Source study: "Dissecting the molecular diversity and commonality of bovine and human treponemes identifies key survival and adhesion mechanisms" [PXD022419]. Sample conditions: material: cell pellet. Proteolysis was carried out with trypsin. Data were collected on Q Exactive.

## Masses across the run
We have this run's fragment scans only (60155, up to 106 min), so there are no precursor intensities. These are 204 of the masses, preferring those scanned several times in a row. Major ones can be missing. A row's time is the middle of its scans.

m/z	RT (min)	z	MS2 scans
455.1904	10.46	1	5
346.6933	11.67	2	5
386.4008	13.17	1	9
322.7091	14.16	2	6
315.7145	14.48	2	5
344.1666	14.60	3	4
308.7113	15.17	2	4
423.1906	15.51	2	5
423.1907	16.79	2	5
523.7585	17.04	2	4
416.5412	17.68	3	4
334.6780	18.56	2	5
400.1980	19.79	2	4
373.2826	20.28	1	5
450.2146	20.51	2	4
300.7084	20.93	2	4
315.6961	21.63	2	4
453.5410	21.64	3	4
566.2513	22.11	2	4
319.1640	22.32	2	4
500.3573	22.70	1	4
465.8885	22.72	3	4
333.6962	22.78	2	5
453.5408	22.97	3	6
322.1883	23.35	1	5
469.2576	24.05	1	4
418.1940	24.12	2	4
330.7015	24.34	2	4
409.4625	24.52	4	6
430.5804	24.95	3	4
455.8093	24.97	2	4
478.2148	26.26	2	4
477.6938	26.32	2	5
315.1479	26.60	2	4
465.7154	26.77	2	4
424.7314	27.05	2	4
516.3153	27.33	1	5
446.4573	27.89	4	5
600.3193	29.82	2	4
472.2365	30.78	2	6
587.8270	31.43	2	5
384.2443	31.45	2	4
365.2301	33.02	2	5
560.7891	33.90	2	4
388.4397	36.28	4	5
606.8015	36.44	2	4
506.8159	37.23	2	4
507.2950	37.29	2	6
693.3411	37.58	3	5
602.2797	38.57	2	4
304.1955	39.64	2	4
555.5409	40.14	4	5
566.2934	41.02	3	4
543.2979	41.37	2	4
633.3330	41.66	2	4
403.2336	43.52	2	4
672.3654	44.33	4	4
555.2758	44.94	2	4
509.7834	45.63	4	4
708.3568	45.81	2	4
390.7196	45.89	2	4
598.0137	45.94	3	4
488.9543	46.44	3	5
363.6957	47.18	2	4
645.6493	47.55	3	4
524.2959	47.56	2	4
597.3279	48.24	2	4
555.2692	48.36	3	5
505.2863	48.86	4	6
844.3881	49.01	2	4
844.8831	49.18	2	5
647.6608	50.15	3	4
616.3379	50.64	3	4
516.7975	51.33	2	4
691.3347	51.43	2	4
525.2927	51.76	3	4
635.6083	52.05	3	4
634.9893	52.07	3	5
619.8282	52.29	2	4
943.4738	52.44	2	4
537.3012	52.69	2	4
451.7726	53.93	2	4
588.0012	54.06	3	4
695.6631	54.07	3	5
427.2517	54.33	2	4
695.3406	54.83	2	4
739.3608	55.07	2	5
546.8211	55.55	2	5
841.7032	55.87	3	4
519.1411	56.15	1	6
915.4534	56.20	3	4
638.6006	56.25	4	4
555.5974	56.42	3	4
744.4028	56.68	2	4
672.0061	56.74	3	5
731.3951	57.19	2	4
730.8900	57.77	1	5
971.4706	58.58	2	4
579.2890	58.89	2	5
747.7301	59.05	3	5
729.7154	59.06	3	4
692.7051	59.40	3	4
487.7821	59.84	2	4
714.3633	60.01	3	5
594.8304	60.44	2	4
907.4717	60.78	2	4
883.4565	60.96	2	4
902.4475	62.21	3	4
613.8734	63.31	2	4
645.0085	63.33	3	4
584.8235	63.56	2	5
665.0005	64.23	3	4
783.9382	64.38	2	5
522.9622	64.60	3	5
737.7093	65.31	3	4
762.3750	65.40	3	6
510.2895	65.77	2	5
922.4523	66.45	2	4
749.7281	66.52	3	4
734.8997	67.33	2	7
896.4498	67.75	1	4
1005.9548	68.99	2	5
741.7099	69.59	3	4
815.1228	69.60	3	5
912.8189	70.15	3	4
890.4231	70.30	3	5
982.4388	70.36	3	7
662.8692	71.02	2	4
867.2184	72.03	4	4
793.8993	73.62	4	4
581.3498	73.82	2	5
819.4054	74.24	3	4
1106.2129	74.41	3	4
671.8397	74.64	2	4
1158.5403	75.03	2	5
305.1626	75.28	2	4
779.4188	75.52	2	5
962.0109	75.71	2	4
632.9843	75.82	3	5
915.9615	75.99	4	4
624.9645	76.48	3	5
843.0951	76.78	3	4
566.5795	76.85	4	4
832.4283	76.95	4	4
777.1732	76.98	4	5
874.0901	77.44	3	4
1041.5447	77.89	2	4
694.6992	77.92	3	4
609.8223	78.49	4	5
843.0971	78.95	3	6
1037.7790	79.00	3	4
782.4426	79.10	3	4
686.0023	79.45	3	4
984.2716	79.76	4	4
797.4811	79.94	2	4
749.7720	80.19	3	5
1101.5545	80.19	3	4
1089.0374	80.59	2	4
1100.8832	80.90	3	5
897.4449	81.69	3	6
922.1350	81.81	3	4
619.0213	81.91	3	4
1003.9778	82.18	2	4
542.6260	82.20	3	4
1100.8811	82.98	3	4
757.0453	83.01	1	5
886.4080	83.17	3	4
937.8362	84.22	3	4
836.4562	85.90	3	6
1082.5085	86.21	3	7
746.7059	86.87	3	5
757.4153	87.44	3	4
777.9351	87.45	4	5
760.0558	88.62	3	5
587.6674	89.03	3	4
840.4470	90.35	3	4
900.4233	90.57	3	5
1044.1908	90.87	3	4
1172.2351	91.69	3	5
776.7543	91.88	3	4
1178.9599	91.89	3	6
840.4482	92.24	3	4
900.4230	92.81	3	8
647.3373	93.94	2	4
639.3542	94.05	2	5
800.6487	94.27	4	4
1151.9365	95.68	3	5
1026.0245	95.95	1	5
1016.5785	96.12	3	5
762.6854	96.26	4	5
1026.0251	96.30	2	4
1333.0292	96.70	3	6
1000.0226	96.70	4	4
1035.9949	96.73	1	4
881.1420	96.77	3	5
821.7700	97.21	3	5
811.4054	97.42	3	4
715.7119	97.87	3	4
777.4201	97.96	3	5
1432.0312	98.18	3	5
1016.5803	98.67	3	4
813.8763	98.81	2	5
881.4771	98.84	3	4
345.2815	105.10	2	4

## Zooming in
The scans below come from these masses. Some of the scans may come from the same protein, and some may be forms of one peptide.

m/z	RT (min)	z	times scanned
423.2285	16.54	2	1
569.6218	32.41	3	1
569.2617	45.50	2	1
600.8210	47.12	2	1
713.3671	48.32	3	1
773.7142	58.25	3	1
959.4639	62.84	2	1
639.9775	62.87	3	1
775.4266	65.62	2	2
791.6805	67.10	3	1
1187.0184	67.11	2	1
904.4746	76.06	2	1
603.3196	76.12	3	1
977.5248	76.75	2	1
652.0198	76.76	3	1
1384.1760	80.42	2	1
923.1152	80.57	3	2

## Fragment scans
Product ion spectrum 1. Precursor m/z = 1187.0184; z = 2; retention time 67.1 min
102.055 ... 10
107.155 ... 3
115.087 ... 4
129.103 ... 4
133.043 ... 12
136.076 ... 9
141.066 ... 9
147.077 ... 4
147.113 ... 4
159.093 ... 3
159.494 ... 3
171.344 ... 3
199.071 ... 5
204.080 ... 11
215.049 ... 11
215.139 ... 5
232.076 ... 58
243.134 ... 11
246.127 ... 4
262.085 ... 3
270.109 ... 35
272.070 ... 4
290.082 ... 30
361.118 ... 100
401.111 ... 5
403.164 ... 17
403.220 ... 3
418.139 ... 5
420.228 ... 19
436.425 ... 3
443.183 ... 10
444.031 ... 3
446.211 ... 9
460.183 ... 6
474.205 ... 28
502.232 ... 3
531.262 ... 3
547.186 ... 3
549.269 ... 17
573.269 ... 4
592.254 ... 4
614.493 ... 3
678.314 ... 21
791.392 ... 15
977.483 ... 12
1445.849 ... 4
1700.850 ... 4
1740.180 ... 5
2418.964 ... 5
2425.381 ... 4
Candidates:
- AC(+57.02)EIVYNEC(+57.02)EQWLEEC(+57.02)LK (confidence 99%)
Protein: cysteine-S-conjugate beta-lyase (FUT82_15185, A0AAE6M9F7, Treponema phagedenis)
Annotated peaks: 147.113 = y1; 420.228 = y3; 549.269 = y4; 678.314 = y5; 791.392 = y6; 977.483 = y7; 232.076 = b2; 361.118 = b3; 474.205 = b4; 573.269 = b5; 129.103 = y1-H2O; 531.262 = y4-H2O; 204.080 = a2; 215.139 = int EI-CO; 243.134 = int EI; 262.085 = int C(+57.02)E-CO; 272.070 = int C(+57.02)E-H2O; 290.082 = int C(+57.02)E; 403.164 = int C(+57.02)EI; 418.139 = int C(+57.02)EQ; 502.232 = int C(+57.02)EIV; 547.186 = int EC(+57.02)EQ; 102.055 = imm(E); 133.043 = imm(C(cam)); 136.076 = imm(Y); 159.093 = imm(W)

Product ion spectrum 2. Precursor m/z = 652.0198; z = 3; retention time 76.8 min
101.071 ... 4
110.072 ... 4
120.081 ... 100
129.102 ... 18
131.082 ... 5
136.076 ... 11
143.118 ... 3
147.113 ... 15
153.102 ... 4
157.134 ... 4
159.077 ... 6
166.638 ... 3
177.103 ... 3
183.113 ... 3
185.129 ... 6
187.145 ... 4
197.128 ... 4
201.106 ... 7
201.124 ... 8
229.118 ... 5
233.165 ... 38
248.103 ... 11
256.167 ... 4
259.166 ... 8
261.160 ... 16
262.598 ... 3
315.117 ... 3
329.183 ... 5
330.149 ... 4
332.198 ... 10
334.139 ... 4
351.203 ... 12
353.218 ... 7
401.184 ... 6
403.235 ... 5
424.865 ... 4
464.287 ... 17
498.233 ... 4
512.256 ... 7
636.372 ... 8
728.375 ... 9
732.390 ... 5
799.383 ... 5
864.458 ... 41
Candidates:
- FIAALDTISASPMTALGFK (confidence 99%)
Protein: cysteine-S-conjugate beta-lyase (FUT82_15185, A0AAE6M9F7, Treponema phagedenis)
Annotated peaks: 147.113 = y1; 351.203 = y3; 464.287 = y4; 636.372 = y6; 864.458 = y8; 261.160 = b2; 332.198 = b3; 403.235 = b4; 732.390 = b7; 129.102 = y1-H2O; 233.165 = a2; 131.082 = int SA-CO; 157.134 = int IA-CO; 159.077 = int SA; 183.113 = int IS-H2O; 185.129 = int IA; 201.124 = int IS; 229.118 = int LD; 256.167 = int IAA; 330.149 = int PMT; 401.184 = int PMTA; 120.081 = imm(F)

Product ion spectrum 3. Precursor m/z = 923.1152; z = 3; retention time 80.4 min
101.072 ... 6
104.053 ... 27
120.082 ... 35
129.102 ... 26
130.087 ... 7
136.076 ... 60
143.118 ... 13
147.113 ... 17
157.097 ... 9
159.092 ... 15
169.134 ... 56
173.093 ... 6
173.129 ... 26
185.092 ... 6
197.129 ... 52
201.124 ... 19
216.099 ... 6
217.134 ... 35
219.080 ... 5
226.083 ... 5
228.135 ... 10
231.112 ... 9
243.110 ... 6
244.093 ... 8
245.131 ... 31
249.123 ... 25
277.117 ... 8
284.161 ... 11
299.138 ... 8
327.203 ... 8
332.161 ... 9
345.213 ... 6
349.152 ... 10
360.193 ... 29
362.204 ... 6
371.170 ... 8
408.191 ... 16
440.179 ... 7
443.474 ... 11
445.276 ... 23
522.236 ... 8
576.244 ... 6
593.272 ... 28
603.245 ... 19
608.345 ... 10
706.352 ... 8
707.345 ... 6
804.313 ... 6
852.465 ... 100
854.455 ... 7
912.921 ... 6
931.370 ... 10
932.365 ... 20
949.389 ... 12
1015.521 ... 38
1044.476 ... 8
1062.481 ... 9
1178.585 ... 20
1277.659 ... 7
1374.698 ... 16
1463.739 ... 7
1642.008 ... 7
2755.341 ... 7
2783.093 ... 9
Candidates:
- EFTNEGDGVIIMSPVYYPFYNAIK (confidence 90%)
Protein: cysteine-S-conjugate beta-lyase (FUT82_15185, A0AAE6M9F7, Treponema phagedenis)
Annotated peaks: 147.113 = y1; 445.276 = y4; 608.345 = y5; 852.465 = y7; 1015.521 = y8; 1178.585 = y9; 1277.659 = y10; 1374.698 = y11; 277.117 = b2; 949.389 = b9; 1062.481 = b10; 129.102 = y1-H2O; 130.087 = y1-NH3; 603.245 = b5-H2O; 931.370 = b9-H2O; 932.365 = b9-NH3; 1044.476 = b10-H2O; 249.123 = a2; 157.097 = int GV; 169.134 = int PV-CO; 185.092 = int SP; 197.129 = int PV; 216.099 = int TN; 217.134 = int IM-CO; 219.080 = int MS; 226.083 = int NE-H2O; 244.093 = int NE; 245.131 = int IM; 284.161 = int SPV; 332.161 = int IMS; 349.152 = int YNA; 360.193 = int PVY; 408.191 = int YPF; 522.236 = int PFYN; 593.272 = int PFYNA; 706.352 = int PFYNAI; 104.053 = imm(M); 120.082 = imm(F); 136.076 = imm(Y)

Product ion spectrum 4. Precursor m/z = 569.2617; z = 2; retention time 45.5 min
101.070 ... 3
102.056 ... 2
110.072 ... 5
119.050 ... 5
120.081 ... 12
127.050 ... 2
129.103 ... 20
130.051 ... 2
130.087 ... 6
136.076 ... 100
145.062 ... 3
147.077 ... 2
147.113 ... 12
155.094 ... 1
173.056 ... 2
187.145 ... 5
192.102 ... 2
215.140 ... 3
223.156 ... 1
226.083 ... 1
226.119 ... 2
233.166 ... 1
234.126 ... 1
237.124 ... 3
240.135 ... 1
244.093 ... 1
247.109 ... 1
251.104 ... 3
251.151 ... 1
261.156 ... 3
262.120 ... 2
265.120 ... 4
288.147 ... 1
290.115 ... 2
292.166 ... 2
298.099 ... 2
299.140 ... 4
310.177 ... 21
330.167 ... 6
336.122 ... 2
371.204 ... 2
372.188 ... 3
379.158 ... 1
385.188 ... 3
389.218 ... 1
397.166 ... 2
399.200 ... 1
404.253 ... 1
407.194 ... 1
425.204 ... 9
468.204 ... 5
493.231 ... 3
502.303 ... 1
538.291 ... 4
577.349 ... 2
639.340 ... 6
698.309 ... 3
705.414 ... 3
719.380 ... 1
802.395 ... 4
Candidates:
- DGYYTIDYK (confidence 99%)
Protein: cysteine-S-conjugate beta-lyase (FUT82_15185, A0AAE6M9F7, Treponema phagedenis)
Annotated peaks: 147.113 = y1; 310.177 = y2; 425.204 = y3; 538.291 = y4; 639.340 = y5; 802.395 = y6; 173.056 = b2; 336.122 = b3; 129.103 = y1-H2O; 130.087 = y1-NH3; 292.166 = y2-H2O; 407.194 = y3-H2O; 145.062 = a2; 187.145 = int TI-CO; 215.140 = int TI; 237.124 = int YT-CO; 247.109 = int YT-H2O; 265.120 = int YT; 330.167 = int TID; 493.231 = int YTID; 136.076 = imm(Y)
Probable co-eluting peptide: HC(+57.02)VAFTGAGVSTLSGIK, 3+, precursor 568.96. Ions: 298.099 = b2; 397.166 = b3; 404.253 = y4; 468.204 = b4; 705.414 = y7

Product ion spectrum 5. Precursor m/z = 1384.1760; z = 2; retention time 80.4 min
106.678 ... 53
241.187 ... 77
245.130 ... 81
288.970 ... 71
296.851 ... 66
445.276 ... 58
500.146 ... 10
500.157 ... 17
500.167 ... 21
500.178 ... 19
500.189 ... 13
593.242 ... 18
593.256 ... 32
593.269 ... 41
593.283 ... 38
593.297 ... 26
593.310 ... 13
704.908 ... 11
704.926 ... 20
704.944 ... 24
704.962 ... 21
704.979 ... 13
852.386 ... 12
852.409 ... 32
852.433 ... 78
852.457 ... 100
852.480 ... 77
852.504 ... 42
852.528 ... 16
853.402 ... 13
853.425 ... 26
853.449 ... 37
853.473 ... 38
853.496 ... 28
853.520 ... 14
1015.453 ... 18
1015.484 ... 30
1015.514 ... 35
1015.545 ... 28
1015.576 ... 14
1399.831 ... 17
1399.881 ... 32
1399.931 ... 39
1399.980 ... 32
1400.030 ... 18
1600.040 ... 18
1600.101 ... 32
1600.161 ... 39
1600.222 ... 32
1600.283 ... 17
Same neutral mass as scan 3, at another charge and at about the same time. The peaks in common include that scan's y4, y7 and y8.
Candidates:
- EFTNEGDGVIIMSPVYYPFYNAIK (confidence 60%)
Protein: cysteine-S-conjugate beta-lyase (FUT82_15185, A0AAE6M9F7, Treponema phagedenis), if the peptide is right
Annotated peaks: 445.276 = y4; 852.457 = y7; 1015.514 = y8; 853.425 = y14++

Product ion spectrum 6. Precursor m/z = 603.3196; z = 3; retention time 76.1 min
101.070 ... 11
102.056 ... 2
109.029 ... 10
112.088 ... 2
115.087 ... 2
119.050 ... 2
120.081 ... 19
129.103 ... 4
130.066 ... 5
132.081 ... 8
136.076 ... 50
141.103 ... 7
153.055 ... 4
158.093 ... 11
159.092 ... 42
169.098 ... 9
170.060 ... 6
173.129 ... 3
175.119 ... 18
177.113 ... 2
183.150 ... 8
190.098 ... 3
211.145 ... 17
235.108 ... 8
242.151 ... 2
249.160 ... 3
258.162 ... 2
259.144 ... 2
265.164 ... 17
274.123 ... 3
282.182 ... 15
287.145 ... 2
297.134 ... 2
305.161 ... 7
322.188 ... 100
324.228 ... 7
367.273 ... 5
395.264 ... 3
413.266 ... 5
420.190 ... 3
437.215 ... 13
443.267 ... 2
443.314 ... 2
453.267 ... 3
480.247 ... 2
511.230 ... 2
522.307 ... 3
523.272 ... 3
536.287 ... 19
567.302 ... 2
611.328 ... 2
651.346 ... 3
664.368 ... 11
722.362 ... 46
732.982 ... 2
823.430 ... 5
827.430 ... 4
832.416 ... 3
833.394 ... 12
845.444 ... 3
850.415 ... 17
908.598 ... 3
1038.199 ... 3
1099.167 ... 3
Candidates:
- APLIEGTYLQWVDFR (confidence 99%)
Protein: cysteine-S-conjugate beta-lyase (FUT82_15185, A0AAE6M9F7, Treponema phagedenis)
Annotated peaks: 175.119 = y1; 322.188 = y2; 437.215 = y3; 536.287 = y4; 722.362 = y5; 850.415 = y6; 169.098 = b2; 282.182 = b3; 395.264 = b4; 845.444 = b8; 158.093 = y1-NH3; 305.161 = y2-NH3; 420.190 = y3-NH3; 832.416 = y6-H2O; 833.394 = y6-NH3; 664.368 = b7-H2O; 827.430 = b8-H2O; 141.103 = a2; 367.273 = a4; 183.150 = int PL-CO; 211.145 = int PL; 242.151 = int LQ; 324.228 = int PLI; 101.070 = imm(Q); 102.056 = imm(E); 112.088 = imm(R-NH3); 120.081 = imm(F); 136.076 = imm(Y); 159.092 = imm(W)

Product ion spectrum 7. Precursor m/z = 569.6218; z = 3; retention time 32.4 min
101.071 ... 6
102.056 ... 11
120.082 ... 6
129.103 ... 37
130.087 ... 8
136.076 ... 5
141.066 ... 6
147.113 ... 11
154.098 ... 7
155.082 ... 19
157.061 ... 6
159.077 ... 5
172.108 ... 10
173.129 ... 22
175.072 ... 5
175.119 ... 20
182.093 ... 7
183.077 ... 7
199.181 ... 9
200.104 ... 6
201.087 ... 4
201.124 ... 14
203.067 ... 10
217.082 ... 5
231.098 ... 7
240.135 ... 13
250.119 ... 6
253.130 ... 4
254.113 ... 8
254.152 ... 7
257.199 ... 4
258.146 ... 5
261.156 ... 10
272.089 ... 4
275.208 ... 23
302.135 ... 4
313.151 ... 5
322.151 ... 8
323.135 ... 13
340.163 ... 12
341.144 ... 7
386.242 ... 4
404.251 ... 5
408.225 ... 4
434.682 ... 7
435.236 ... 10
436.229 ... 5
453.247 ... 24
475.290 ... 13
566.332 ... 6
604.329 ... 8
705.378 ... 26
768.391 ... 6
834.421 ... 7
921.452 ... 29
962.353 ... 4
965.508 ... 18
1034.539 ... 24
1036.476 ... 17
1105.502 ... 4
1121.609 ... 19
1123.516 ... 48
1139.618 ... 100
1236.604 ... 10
Candidates:
- QAASLLSDSETEAEKK (confidence 99%)
Protein: ATPase (FUT82_06450, A0A0B7GTE2, Treponema phagedenis)
Annotated peaks: 147.113 = y1; 275.208 = y2; 404.251 = y3; 475.290 = y4; 604.329 = y5; 705.378 = y6; 834.421 = y7; 921.452 = y8; 1036.476 = y9; 1123.516 = y10; 1236.604 = y11; 200.104 = b2; 129.103 = y1-H2O; 130.087 = y1-NH3; 257.199 = y2-H2O; 386.242 = y3-H2O; 1105.502 = y10-H2O; 182.093 = b2-H2O; 183.077 = b2-NH3; 253.130 = b3-H2O; 254.113 = b3-NH3; 340.163 = b4-H2O; 341.144 = b4-NH3; 453.247 = b5-H2O; 566.332 = b6-H2O; 768.391 = b8-H2O; 101.071 = a1; 172.108 = a2; 141.066 = int AS-H2O; 159.077 = int AS; 173.129 = int SL-CO; 175.072 = int SD-CO; 201.087 = int EA; 201.124 = int SL; 203.067 = int SD; 217.082 = int SE; 231.098 = int ET; 240.135 = int EK-H2O; 258.146 = int EK; 302.135 = int TEA; 102.056 = imm(E)

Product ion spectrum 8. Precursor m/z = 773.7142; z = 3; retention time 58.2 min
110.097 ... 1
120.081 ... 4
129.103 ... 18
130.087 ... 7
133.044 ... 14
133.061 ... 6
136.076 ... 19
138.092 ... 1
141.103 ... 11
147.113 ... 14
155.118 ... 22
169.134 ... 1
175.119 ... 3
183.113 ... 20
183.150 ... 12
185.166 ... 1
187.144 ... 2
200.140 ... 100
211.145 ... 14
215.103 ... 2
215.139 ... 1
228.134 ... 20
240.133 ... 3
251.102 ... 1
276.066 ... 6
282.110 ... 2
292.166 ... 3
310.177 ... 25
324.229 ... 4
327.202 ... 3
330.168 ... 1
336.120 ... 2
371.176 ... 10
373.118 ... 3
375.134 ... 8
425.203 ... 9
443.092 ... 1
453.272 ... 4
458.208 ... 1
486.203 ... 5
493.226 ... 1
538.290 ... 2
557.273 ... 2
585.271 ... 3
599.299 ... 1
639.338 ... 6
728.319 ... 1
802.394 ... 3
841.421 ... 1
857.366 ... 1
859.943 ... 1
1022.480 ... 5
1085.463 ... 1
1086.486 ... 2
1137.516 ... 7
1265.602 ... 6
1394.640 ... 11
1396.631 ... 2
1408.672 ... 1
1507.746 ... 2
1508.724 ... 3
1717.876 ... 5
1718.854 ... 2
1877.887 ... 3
Relative to scan 4, this peptide measures about 1181.61 Da heavier. The peaks in common include scan 4's y1, y2, y3, y4, y5 and y6.
Candidates:
- NIVDC(+57.02)PLIEKDGYYTIDYK (confidence 99%)
Protein: cysteine-S-conjugate beta-lyase (FUT82_15185, A0AAE6M9F7, Treponema phagedenis)
Annotated peaks: 147.113 = y1; 310.177 = y2; 425.203 = y3; 538.290 = y4; 639.338 = y5; 802.394 = y6; 1022.480 = y8; 1137.516 = y9; 1265.602 = y10; 1394.640 = y11; 1507.746 = y12; 1717.876 = y14; 1877.887 = y15; 228.134 = b2; 327.202 = b3; 129.103 = y1-H2O; 130.087 = y1-NH3; 292.166 = y2-H2O; 200.140 = a2; 183.150 = int PL-CO; 187.144 = int TI-CO; 211.145 = int PL; 215.103 = int VD; 215.139 = int TI; 276.066 = int DC(+57.02); 324.229 = int PLI; 330.168 = int TID; 336.120 = int DGY; 371.176 = int C(+57.02)PL; 373.118 = int DC(+57.02)P; 375.134 = int VDC(+57.02); 453.272 = int PLIE; 486.203 = int DC(+57.02)PL; 493.226 = int YTID; 133.044 = imm(C(cam)); 136.076 = imm(Y)

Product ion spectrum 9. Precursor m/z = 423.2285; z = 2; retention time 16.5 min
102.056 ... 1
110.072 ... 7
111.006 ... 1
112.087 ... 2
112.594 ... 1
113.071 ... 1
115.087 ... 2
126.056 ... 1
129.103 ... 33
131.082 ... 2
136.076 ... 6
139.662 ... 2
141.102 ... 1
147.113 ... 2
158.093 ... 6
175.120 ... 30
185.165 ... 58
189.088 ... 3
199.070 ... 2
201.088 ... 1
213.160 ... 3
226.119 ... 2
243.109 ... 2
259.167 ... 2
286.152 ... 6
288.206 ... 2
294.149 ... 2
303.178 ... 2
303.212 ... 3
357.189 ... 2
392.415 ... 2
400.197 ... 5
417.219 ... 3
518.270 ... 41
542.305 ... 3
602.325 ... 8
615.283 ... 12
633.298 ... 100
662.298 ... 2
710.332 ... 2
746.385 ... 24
Candidates:
- VIDTNQR (confidence 99%)
Protein: cysteine-S-conjugate beta-lyase (FUT82_15185, A0AAE6M9F7, Treponema phagedenis)
Annotated peaks: 175.120 = y1; 303.178 = y2; 417.219 = y3; 518.270 = y4; 633.298 = y5; 746.385 = y6; 213.160 = b2; 158.093 = y1-NH3; 286.152 = y2-NH3; 400.197 = y3-NH3; 615.283 = y5-H2O; 185.165 = a2; 243.109 = int NQ; 112.087 = imm(R-NH3)

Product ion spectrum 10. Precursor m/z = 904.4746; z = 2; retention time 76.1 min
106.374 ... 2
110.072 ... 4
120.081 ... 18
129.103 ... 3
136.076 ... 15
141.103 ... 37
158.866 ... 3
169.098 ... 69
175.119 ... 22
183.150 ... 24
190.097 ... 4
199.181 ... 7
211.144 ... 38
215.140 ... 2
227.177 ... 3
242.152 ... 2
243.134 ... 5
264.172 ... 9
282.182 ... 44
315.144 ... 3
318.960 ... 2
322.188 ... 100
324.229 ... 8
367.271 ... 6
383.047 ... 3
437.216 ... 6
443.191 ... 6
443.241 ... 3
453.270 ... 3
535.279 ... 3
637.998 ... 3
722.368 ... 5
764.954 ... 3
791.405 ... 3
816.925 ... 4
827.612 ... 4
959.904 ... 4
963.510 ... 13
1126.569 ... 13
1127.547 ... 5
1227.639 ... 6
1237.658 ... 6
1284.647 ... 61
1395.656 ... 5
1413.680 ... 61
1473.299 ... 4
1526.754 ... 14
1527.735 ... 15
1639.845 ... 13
Same neutral mass as scan 6, at another charge and at about the same time. Recurring here: that scan's b2, b3, y1, y2, y3 and y5.
Candidates:
- APLIEGTYLQWVDFR (confidence 99%)
Protein: cysteine-S-conjugate beta-lyase (FUT82_15185, A0AAE6M9F7, Treponema phagedenis)
Annotated peaks: 175.119 = y1; 322.188 = y2; 437.216 = y3; 722.368 = y5; 963.510 = y7; 1126.569 = y8; 1227.639 = y9; 1284.647 = y10; 1413.680 = y11; 1526.754 = y12; 1639.845 = y13; 169.098 = b2; 282.182 = b3; 1395.656 = y11-H2O; 264.172 = b3-H2O; 141.103 = a2; 183.150 = int PL-CO; 199.181 = int LI-CO; 211.144 = int PL; 215.140 = int IE-CO; 227.177 = int LI; 242.152 = int LQ; 243.134 = int IE; 315.144 = int QW; 324.229 = int PLI; 453.270 = int PLIE; 120.081 = imm(F); 136.076 = imm(Y)

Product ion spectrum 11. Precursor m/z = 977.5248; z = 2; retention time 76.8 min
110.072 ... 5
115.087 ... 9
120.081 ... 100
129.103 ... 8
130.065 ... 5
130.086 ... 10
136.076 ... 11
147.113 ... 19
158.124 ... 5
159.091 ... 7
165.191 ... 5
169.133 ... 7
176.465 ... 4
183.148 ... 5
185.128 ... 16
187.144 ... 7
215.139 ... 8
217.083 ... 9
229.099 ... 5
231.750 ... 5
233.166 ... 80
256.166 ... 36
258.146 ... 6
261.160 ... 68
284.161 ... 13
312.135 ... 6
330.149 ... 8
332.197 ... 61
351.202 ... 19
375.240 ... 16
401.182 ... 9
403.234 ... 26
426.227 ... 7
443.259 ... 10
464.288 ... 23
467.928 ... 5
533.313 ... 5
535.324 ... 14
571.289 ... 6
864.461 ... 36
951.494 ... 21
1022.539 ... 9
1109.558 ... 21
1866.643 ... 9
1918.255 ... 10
Same neutral mass as scan 2, in a different charge state and at about the same time. Shared peaks include scan 2's b2, b3, b4, y1, y3, y4 and y8.
Candidates:
- FIAALDTISASPMTALGFK (confidence 99%)
Protein: cysteine-S-conjugate beta-lyase (FUT82_15185, A0AAE6M9F7, Treponema phagedenis)
Annotated peaks: 147.113 = y1; 351.202 = y3; 464.288 = y4; 535.324 = y5; 864.461 = y8; 951.494 = y9; 1022.539 = y10; 1109.558 = y11; 261.160 = b2; 332.197 = b3; 403.234 = b4; 129.103 = y1-H2O; 130.086 = y1-NH3; 233.166 = a2; 375.240 = a4; 185.128 = int IA; 187.144 = int TI-CO; 215.139 = int TI; 217.083 = int DT; 229.099 = int PM; 256.166 = int IAA; 312.135 = int PMT-H2O; 330.149 = int PMT; 401.182 = int PMTA; 571.289 = int PMTALG; 120.081 = imm(F)

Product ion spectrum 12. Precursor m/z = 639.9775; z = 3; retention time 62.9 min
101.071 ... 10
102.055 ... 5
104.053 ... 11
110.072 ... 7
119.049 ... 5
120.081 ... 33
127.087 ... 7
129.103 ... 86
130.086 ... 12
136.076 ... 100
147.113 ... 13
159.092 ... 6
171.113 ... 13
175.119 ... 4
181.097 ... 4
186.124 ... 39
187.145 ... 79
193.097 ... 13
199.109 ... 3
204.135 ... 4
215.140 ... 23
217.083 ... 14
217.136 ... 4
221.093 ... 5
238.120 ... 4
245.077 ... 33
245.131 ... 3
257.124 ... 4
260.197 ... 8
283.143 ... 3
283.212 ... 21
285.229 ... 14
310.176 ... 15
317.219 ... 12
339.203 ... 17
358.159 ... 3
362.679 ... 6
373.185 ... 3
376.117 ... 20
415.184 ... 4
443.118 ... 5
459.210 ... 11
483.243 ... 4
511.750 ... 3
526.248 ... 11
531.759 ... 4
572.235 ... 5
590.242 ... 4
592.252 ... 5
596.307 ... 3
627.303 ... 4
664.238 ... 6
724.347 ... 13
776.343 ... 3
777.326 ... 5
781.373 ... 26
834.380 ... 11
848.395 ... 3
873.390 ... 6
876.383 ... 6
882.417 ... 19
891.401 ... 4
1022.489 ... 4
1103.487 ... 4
Candidates:
- TIDEMILGYTGPTSEYK (confidence 99%)
Protein: cysteine-S-conjugate beta-lyase (FUT82_15185, A0AAE6M9F7, Treponema phagedenis)
Annotated peaks: 147.113 = y1; 310.176 = y2; 526.248 = y4; 627.303 = y5; 724.347 = y6; 362.679 = y6++; 781.373 = y7; 882.417 = y8; 215.140 = b2; 459.210 = b4; 590.242 = b5; 129.103 = y1-H2O; 130.086 = y1-NH3; 572.235 = b5-H2O; 187.145 = a2; 171.113 = int LG; 181.097 = int PT-H2O; 193.097 = int GY-CO; 199.109 = int PT; 217.083 = int SE; 217.136 = int MI-CO; 221.093 = int GY; 245.077 = int DE; 245.131 = int MI; 358.159 = int IDE; 376.117 = int DEM; 415.184 = int PTSE; 102.055 = imm(E); 104.053 = imm(M); 136.076 = imm(Y)

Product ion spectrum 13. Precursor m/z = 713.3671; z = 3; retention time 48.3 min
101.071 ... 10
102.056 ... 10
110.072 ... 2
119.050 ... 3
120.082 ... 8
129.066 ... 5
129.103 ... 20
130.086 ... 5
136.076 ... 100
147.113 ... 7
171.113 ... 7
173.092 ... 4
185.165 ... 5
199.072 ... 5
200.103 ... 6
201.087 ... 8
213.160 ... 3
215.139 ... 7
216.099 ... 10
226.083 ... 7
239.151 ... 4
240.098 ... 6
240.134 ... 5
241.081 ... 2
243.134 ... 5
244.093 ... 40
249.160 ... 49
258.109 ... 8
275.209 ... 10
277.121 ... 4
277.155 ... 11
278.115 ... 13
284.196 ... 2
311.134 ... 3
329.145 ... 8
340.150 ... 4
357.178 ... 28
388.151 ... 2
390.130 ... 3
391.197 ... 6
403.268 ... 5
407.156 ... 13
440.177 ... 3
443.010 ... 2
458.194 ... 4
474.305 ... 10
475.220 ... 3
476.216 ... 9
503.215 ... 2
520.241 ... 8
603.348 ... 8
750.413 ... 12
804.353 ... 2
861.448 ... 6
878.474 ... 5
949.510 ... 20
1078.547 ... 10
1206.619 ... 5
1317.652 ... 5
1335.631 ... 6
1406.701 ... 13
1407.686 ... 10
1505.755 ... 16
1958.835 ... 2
Candidates:
- IYNEIVAEQEAQFEAQKK (confidence 99%)
Protein: ATPase (FUT82_06450, A0A0B7GTE2, Treponema phagedenis)
Annotated peaks: 147.113 = y1; 275.209 = y2; 403.268 = y3; 474.305 = y4; 603.348 = y5; 750.413 = y6; 878.474 = y7; 949.510 = y8; 1078.547 = y9; 1206.619 = y10; 1335.631 = y11; 1406.701 = y12; 1505.755 = y13; 277.155 = b2; 391.197 = b3; 520.241 = b4; 129.103 = y1-H2O; 130.086 = y1-NH3; 861.448 = y7-NH3; 1317.652 = y11-H2O; 503.215 = b4-NH3; 249.160 = a2; 171.113 = int VA; 173.092 = int AE-CO; 185.165 = int IV-CO; 200.103 = int AQ; 201.087 = int AE; 213.160 = int IV; 215.139 = int EI-CO; 216.099 = int NE-CO; 226.083 = int NE-H2O; 240.098 = int EQ-H2O; 243.134 = int EI; 244.093 = int NE; 258.109 = int EQ; 277.121 = int FE; 278.115 = int YN; 284.196 = int IVA; 311.134 = int AEQ-H2O; 329.145 = int AEQ; 357.178 = int NEI; 407.156 = int YNE; 476.216 = int EAQF; 101.071 = imm(Q); 102.056 = imm(E); 120.082 = imm(F); 136.076 = imm(Y)

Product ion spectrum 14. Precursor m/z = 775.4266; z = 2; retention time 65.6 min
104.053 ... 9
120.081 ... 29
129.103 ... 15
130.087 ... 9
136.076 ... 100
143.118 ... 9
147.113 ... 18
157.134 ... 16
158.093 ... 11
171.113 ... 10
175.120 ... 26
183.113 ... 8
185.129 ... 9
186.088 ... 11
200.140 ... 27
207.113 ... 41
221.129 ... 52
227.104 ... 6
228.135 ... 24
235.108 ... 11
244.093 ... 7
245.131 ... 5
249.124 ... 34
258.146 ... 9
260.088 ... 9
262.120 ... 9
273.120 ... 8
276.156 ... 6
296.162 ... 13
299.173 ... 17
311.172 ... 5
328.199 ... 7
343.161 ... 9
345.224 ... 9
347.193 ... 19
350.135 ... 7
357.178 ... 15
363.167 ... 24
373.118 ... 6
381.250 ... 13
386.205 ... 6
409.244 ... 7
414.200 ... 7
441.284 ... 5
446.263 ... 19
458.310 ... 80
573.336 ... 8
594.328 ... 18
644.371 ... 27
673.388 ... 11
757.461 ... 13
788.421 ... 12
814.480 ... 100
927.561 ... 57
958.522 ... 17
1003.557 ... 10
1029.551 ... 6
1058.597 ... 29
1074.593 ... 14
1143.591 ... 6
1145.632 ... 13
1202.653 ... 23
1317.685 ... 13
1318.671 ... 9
Candidates:
- TFNIAGMGLSNAIIK (confidence 90%)
Protein: cysteine-S-conjugate beta-lyase (FUT82_15185, A0AAE6M9F7, Treponema phagedenis)
Annotated peaks: 147.113 = y1; 1003.557 = y10; 1074.593 = y11; 249.124 = b2; 363.167 = b3; 129.103 = y1-H2O; 130.087 = y1-NH3; 221.129 = a2; 104.053 = imm(M); 120.081 = imm(F)
Probable co-eluting peptide: YADGSMLGIADIGIR, 2+, precursor 776.40. Ions: 175.120 = y1; 235.108 = b2; 345.224 = y3; 350.135 = b3; 458.310 = y4; 573.336 = y5; 644.371 = y6; 757.461 = y7; 814.480 = y8; 927.561 = y9; 1145.632 = y11; 1202.653 = y12; 1317.685 = y13

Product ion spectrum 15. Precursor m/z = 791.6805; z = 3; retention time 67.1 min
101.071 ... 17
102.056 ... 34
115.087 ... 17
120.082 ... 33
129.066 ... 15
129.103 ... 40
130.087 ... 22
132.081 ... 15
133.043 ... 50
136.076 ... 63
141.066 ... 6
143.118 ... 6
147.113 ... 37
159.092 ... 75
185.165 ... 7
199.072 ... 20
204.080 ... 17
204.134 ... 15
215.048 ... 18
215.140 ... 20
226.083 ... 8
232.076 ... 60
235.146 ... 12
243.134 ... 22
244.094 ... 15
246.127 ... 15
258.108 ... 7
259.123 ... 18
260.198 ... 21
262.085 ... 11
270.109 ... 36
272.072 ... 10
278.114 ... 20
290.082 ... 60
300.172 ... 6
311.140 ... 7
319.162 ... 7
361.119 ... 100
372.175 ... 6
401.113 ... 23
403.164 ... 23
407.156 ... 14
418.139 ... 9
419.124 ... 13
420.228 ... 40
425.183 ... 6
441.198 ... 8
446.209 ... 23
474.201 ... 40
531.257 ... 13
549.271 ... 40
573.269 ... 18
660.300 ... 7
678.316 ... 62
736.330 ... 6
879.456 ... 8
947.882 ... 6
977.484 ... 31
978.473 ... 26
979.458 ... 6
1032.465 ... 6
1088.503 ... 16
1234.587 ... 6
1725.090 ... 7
The same neutral mass as scan 1, at another charge and at about the same time. Shared peaks include that scan's b3, b4, b5, y1, y3, y4, y5 and y7.
Candidates:
- AC(+57.02)EIVYNEC(+57.02)EQWLEEC(+57.02)LK (confidence 99%)
Protein: cysteine-S-conjugate beta-lyase (FUT82_15185, A0AAE6M9F7, Treponema phagedenis)
Annotated peaks: 147.113 = y1; 260.198 = y2; 420.228 = y3; 549.271 = y4; 678.316 = y5; 977.484 = y7; 1234.587 = y9; 232.076 = b2; 361.119 = b3; 474.201 = b4; 573.269 = b5; 736.330 = b6; 129.103 = y1-H2O; 130.087 = y1-NH3; 531.257 = y4-H2O; 660.300 = y5-H2O; 1088.503 = y8-NH3; 204.080 = a2; 446.209 = a4; 215.140 = int EI-CO; 226.083 = int NE-H2O; 243.134 = int EI; 244.094 = int NE; 258.108 = int EQ; 262.085 = int C(+57.02)E-CO; 272.072 = int C(+57.02)E-H2O; 278.114 = int YN; 290.082 = int C(+57.02)E; 300.172 = int WL; 372.175 = int LEE; 401.113 = int EC(+57.02)E-H2O; 403.164 = int C(+57.02)EI; 407.156 = int YNE; 418.139 = int C(+57.02)EQ; 419.124 = int EC(+57.02)E; 101.071 = imm(Q); 102.056 = imm(E); 133.043 = imm(C(cam)); 136.076 = imm(Y); 159.092 = imm(W)

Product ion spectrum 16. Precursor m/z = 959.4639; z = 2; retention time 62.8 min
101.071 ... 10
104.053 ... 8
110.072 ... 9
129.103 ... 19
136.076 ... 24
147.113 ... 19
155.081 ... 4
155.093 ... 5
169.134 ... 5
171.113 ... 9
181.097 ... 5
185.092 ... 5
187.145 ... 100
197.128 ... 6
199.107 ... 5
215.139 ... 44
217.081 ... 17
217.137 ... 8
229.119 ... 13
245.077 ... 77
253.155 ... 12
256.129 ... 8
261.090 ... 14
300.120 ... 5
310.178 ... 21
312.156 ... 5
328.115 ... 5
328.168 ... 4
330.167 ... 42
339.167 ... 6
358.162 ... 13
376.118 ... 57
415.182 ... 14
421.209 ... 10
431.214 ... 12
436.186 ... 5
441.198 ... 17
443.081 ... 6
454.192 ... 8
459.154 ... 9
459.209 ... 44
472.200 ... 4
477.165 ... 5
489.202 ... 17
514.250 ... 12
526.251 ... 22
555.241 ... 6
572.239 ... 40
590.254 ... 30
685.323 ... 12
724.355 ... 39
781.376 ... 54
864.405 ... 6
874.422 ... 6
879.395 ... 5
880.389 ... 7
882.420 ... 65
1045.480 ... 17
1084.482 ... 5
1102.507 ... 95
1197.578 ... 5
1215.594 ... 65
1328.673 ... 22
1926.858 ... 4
Same neutral mass as scan 12, at another charge and at about the same time. Shared peaks include scan 12's b4, b5, y1, y2, y4, y6, y7 and y8.
Candidates:
- TIDEMILGYTGPTSEYK (confidence 99%)
Protein: cysteine-S-conjugate beta-lyase (FUT82_15185, A0AAE6M9F7, Treponema phagedenis)
Annotated peaks: 147.113 = y1; 310.178 = y2; 526.251 = y4; 724.355 = y6; 781.376 = y7; 882.420 = y8; 1045.480 = y9; 1102.507 = y10; 1215.594 = y11; 1328.673 = y12; 215.139 = b2; 330.167 = b3; 459.209 = b4; 590.254 = b5; 129.103 = y1-H2O; 421.209 = y3-H2O; 864.405 = y8-H2O; 1197.578 = y11-H2O; 197.128 = b2-H2O; 312.156 = b3-H2O; 441.198 = b4-H2O; 572.239 = b5-H2O; 685.323 = b6-H2O; 187.145 = a2; 431.214 = a4; 155.081 = int GP; 171.113 = int LG; 181.097 = int PT-H2O; 199.107 = int PT; 217.081 = int SE; 229.119 = int ID; 245.077 = int DE; 256.129 = int TGP; 261.090 = int EM; 358.162 = int IDE; 376.118 = int DEM; 415.182 = int PTSE; 489.202 = int IDEM; 104.053 = imm(M); 136.076 = imm(Y)

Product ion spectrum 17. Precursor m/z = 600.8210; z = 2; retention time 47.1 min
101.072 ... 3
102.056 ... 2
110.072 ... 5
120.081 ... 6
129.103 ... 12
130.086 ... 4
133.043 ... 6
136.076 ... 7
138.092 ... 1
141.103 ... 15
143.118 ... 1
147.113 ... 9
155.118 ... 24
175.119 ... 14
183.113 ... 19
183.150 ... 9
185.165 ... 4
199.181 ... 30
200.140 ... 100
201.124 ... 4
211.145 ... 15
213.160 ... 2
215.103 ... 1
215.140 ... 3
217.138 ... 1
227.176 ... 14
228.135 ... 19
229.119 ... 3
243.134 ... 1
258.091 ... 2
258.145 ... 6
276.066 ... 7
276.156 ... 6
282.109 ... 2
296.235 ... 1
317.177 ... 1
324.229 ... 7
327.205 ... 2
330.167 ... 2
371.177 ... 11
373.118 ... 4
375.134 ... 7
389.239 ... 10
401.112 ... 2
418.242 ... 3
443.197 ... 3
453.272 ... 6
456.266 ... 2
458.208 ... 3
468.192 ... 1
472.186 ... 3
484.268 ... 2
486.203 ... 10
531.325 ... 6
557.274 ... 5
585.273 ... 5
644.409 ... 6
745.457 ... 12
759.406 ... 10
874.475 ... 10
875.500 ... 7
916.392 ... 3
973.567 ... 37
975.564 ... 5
Against scan 8, this peptide measures about 1118.49 Da lighter. The peaks in common include scan 8's b2, b3 and y1. Shifted by that mass: that scan's y15 to 759.406 (y6 here).
Candidates:
- NIVDC(+57.02)PLIEK (confidence 99%)
Protein: cysteine-S-conjugate beta-lyase (FUT82_15185, A0AAE6M9F7, Treponema phagedenis)
Annotated peaks: 147.113 = y1; 276.156 = y2; 389.239 = y3; 759.406 = y6; 228.135 = b2; 327.205 = b3; 129.103 = y1-H2O; 130.086 = y1-NH3; 258.145 = y2-H2O; 200.140 = a2; 324.229 = int PLI; 371.177 = int C(+57.02)PL; 373.118 = int DC(+57.02)P; 375.134 = int VDC(+57.02); 453.272 = int PLIE; 472.186 = int VDC(+57.02)P; 486.203 = int DC(+57.02)PL; 102.056 = imm(E); 133.043 = imm(C(cam))
Probable co-eluting peptide: IIVETLLKDR, 2+, precursor 600.37. Ions: 175.119 = y1; 227.176 = b2; 418.242 = y3; 531.325 = y4; 644.409 = y5; 745.457 = y6; 973.567 = y8

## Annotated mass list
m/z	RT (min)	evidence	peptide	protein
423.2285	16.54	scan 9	VIDTNQR	cysteine-S-conjugate beta-lyase (A0AAE6M9F7)
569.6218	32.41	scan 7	QAASLLSDSETEAEKK	ATPase (A0A0B7GTE2)
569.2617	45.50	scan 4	DGYYTIDYK	cysteine-S-conjugate beta-lyase (A0AAE6M9F7)
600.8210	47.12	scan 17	NIVDC(+57.02)PLIEK	cysteine-S-conjugate beta-lyase (A0AAE6M9F7)
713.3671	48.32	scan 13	IYNEIVAEQEAQFEAQKK	ATPase (A0A0B7GTE2)
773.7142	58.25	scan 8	NIVDC(+57.02)PLIEKDGYYTIDYK	cysteine-S-conjugate beta-lyase (A0AAE6M9F7)
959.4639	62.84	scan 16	TIDEMILGYTGPTSEYK	cysteine-S-conjugate beta-lyase (A0AAE6M9F7)
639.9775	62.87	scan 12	TIDEMILGYTGPTSEYK	cysteine-S-conjugate beta-lyase (A0AAE6M9F7)
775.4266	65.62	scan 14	TFNIAGMGLSNAIIK	cysteine-S-conjugate beta-lyase (A0AAE6M9F7)
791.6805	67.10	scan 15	AC(+57.02)EIVYNEC(+57.02)EQWLEEC(+57.02)LK	cysteine-S-conjugate beta-lyase (A0AAE6M9F7)
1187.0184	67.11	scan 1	AC(+57.02)EIVYNEC(+57.02)EQWLEEC(+57.02)LK	cysteine-S-conjugate beta-lyase (A0AAE6M9F7)
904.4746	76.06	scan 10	APLIEGTYLQWVDFR	cysteine-S-conjugate beta-lyase (A0AAE6M9F7)
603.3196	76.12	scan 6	APLIEGTYLQWVDFR	cysteine-S-conjugate beta-lyase (A0AAE6M9F7)
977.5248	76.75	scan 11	FIAALDTISASPMTALGFK	cysteine-S-conjugate beta-lyase (A0AAE6M9F7)
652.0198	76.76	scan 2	FIAALDTISASPMTALGFK	cysteine-S-conjugate beta-lyase (A0AAE6M9F7)
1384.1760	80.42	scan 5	EFTNEGDGVIIMSPVYYPFYNAIK (uncertain)	cysteine-S-conjugate beta-lyase (A0AAE6M9F7), if the peptide is right
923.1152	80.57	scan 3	EFTNEGDGVIIMSPVYYPFYNAIK	cysteine-S-conjugate beta-lyase (A0AAE6M9F7)

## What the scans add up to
- Scans 1, 2, 3, 4, 6, 8, 9, 10, 11, 12, 14, 15, 16 and 17: 10 peptides of cysteine-S-conjugate beta-lyase (FUT82_15185, A0AAE6M9F7, Treponema phagedenis). These scans cover residues 56-72, 108-131, 136-154, 239-253, 261-304 and 319-333 of its 395 residues. Scan 5 may belong here too.
- Scans 7 and 13: 2 peptides of ATPase (FUT82_06450, A0A0B7GTE2, Treponema phagedenis). These scans cover residues 15-30 and 45-62 of its 99 residues.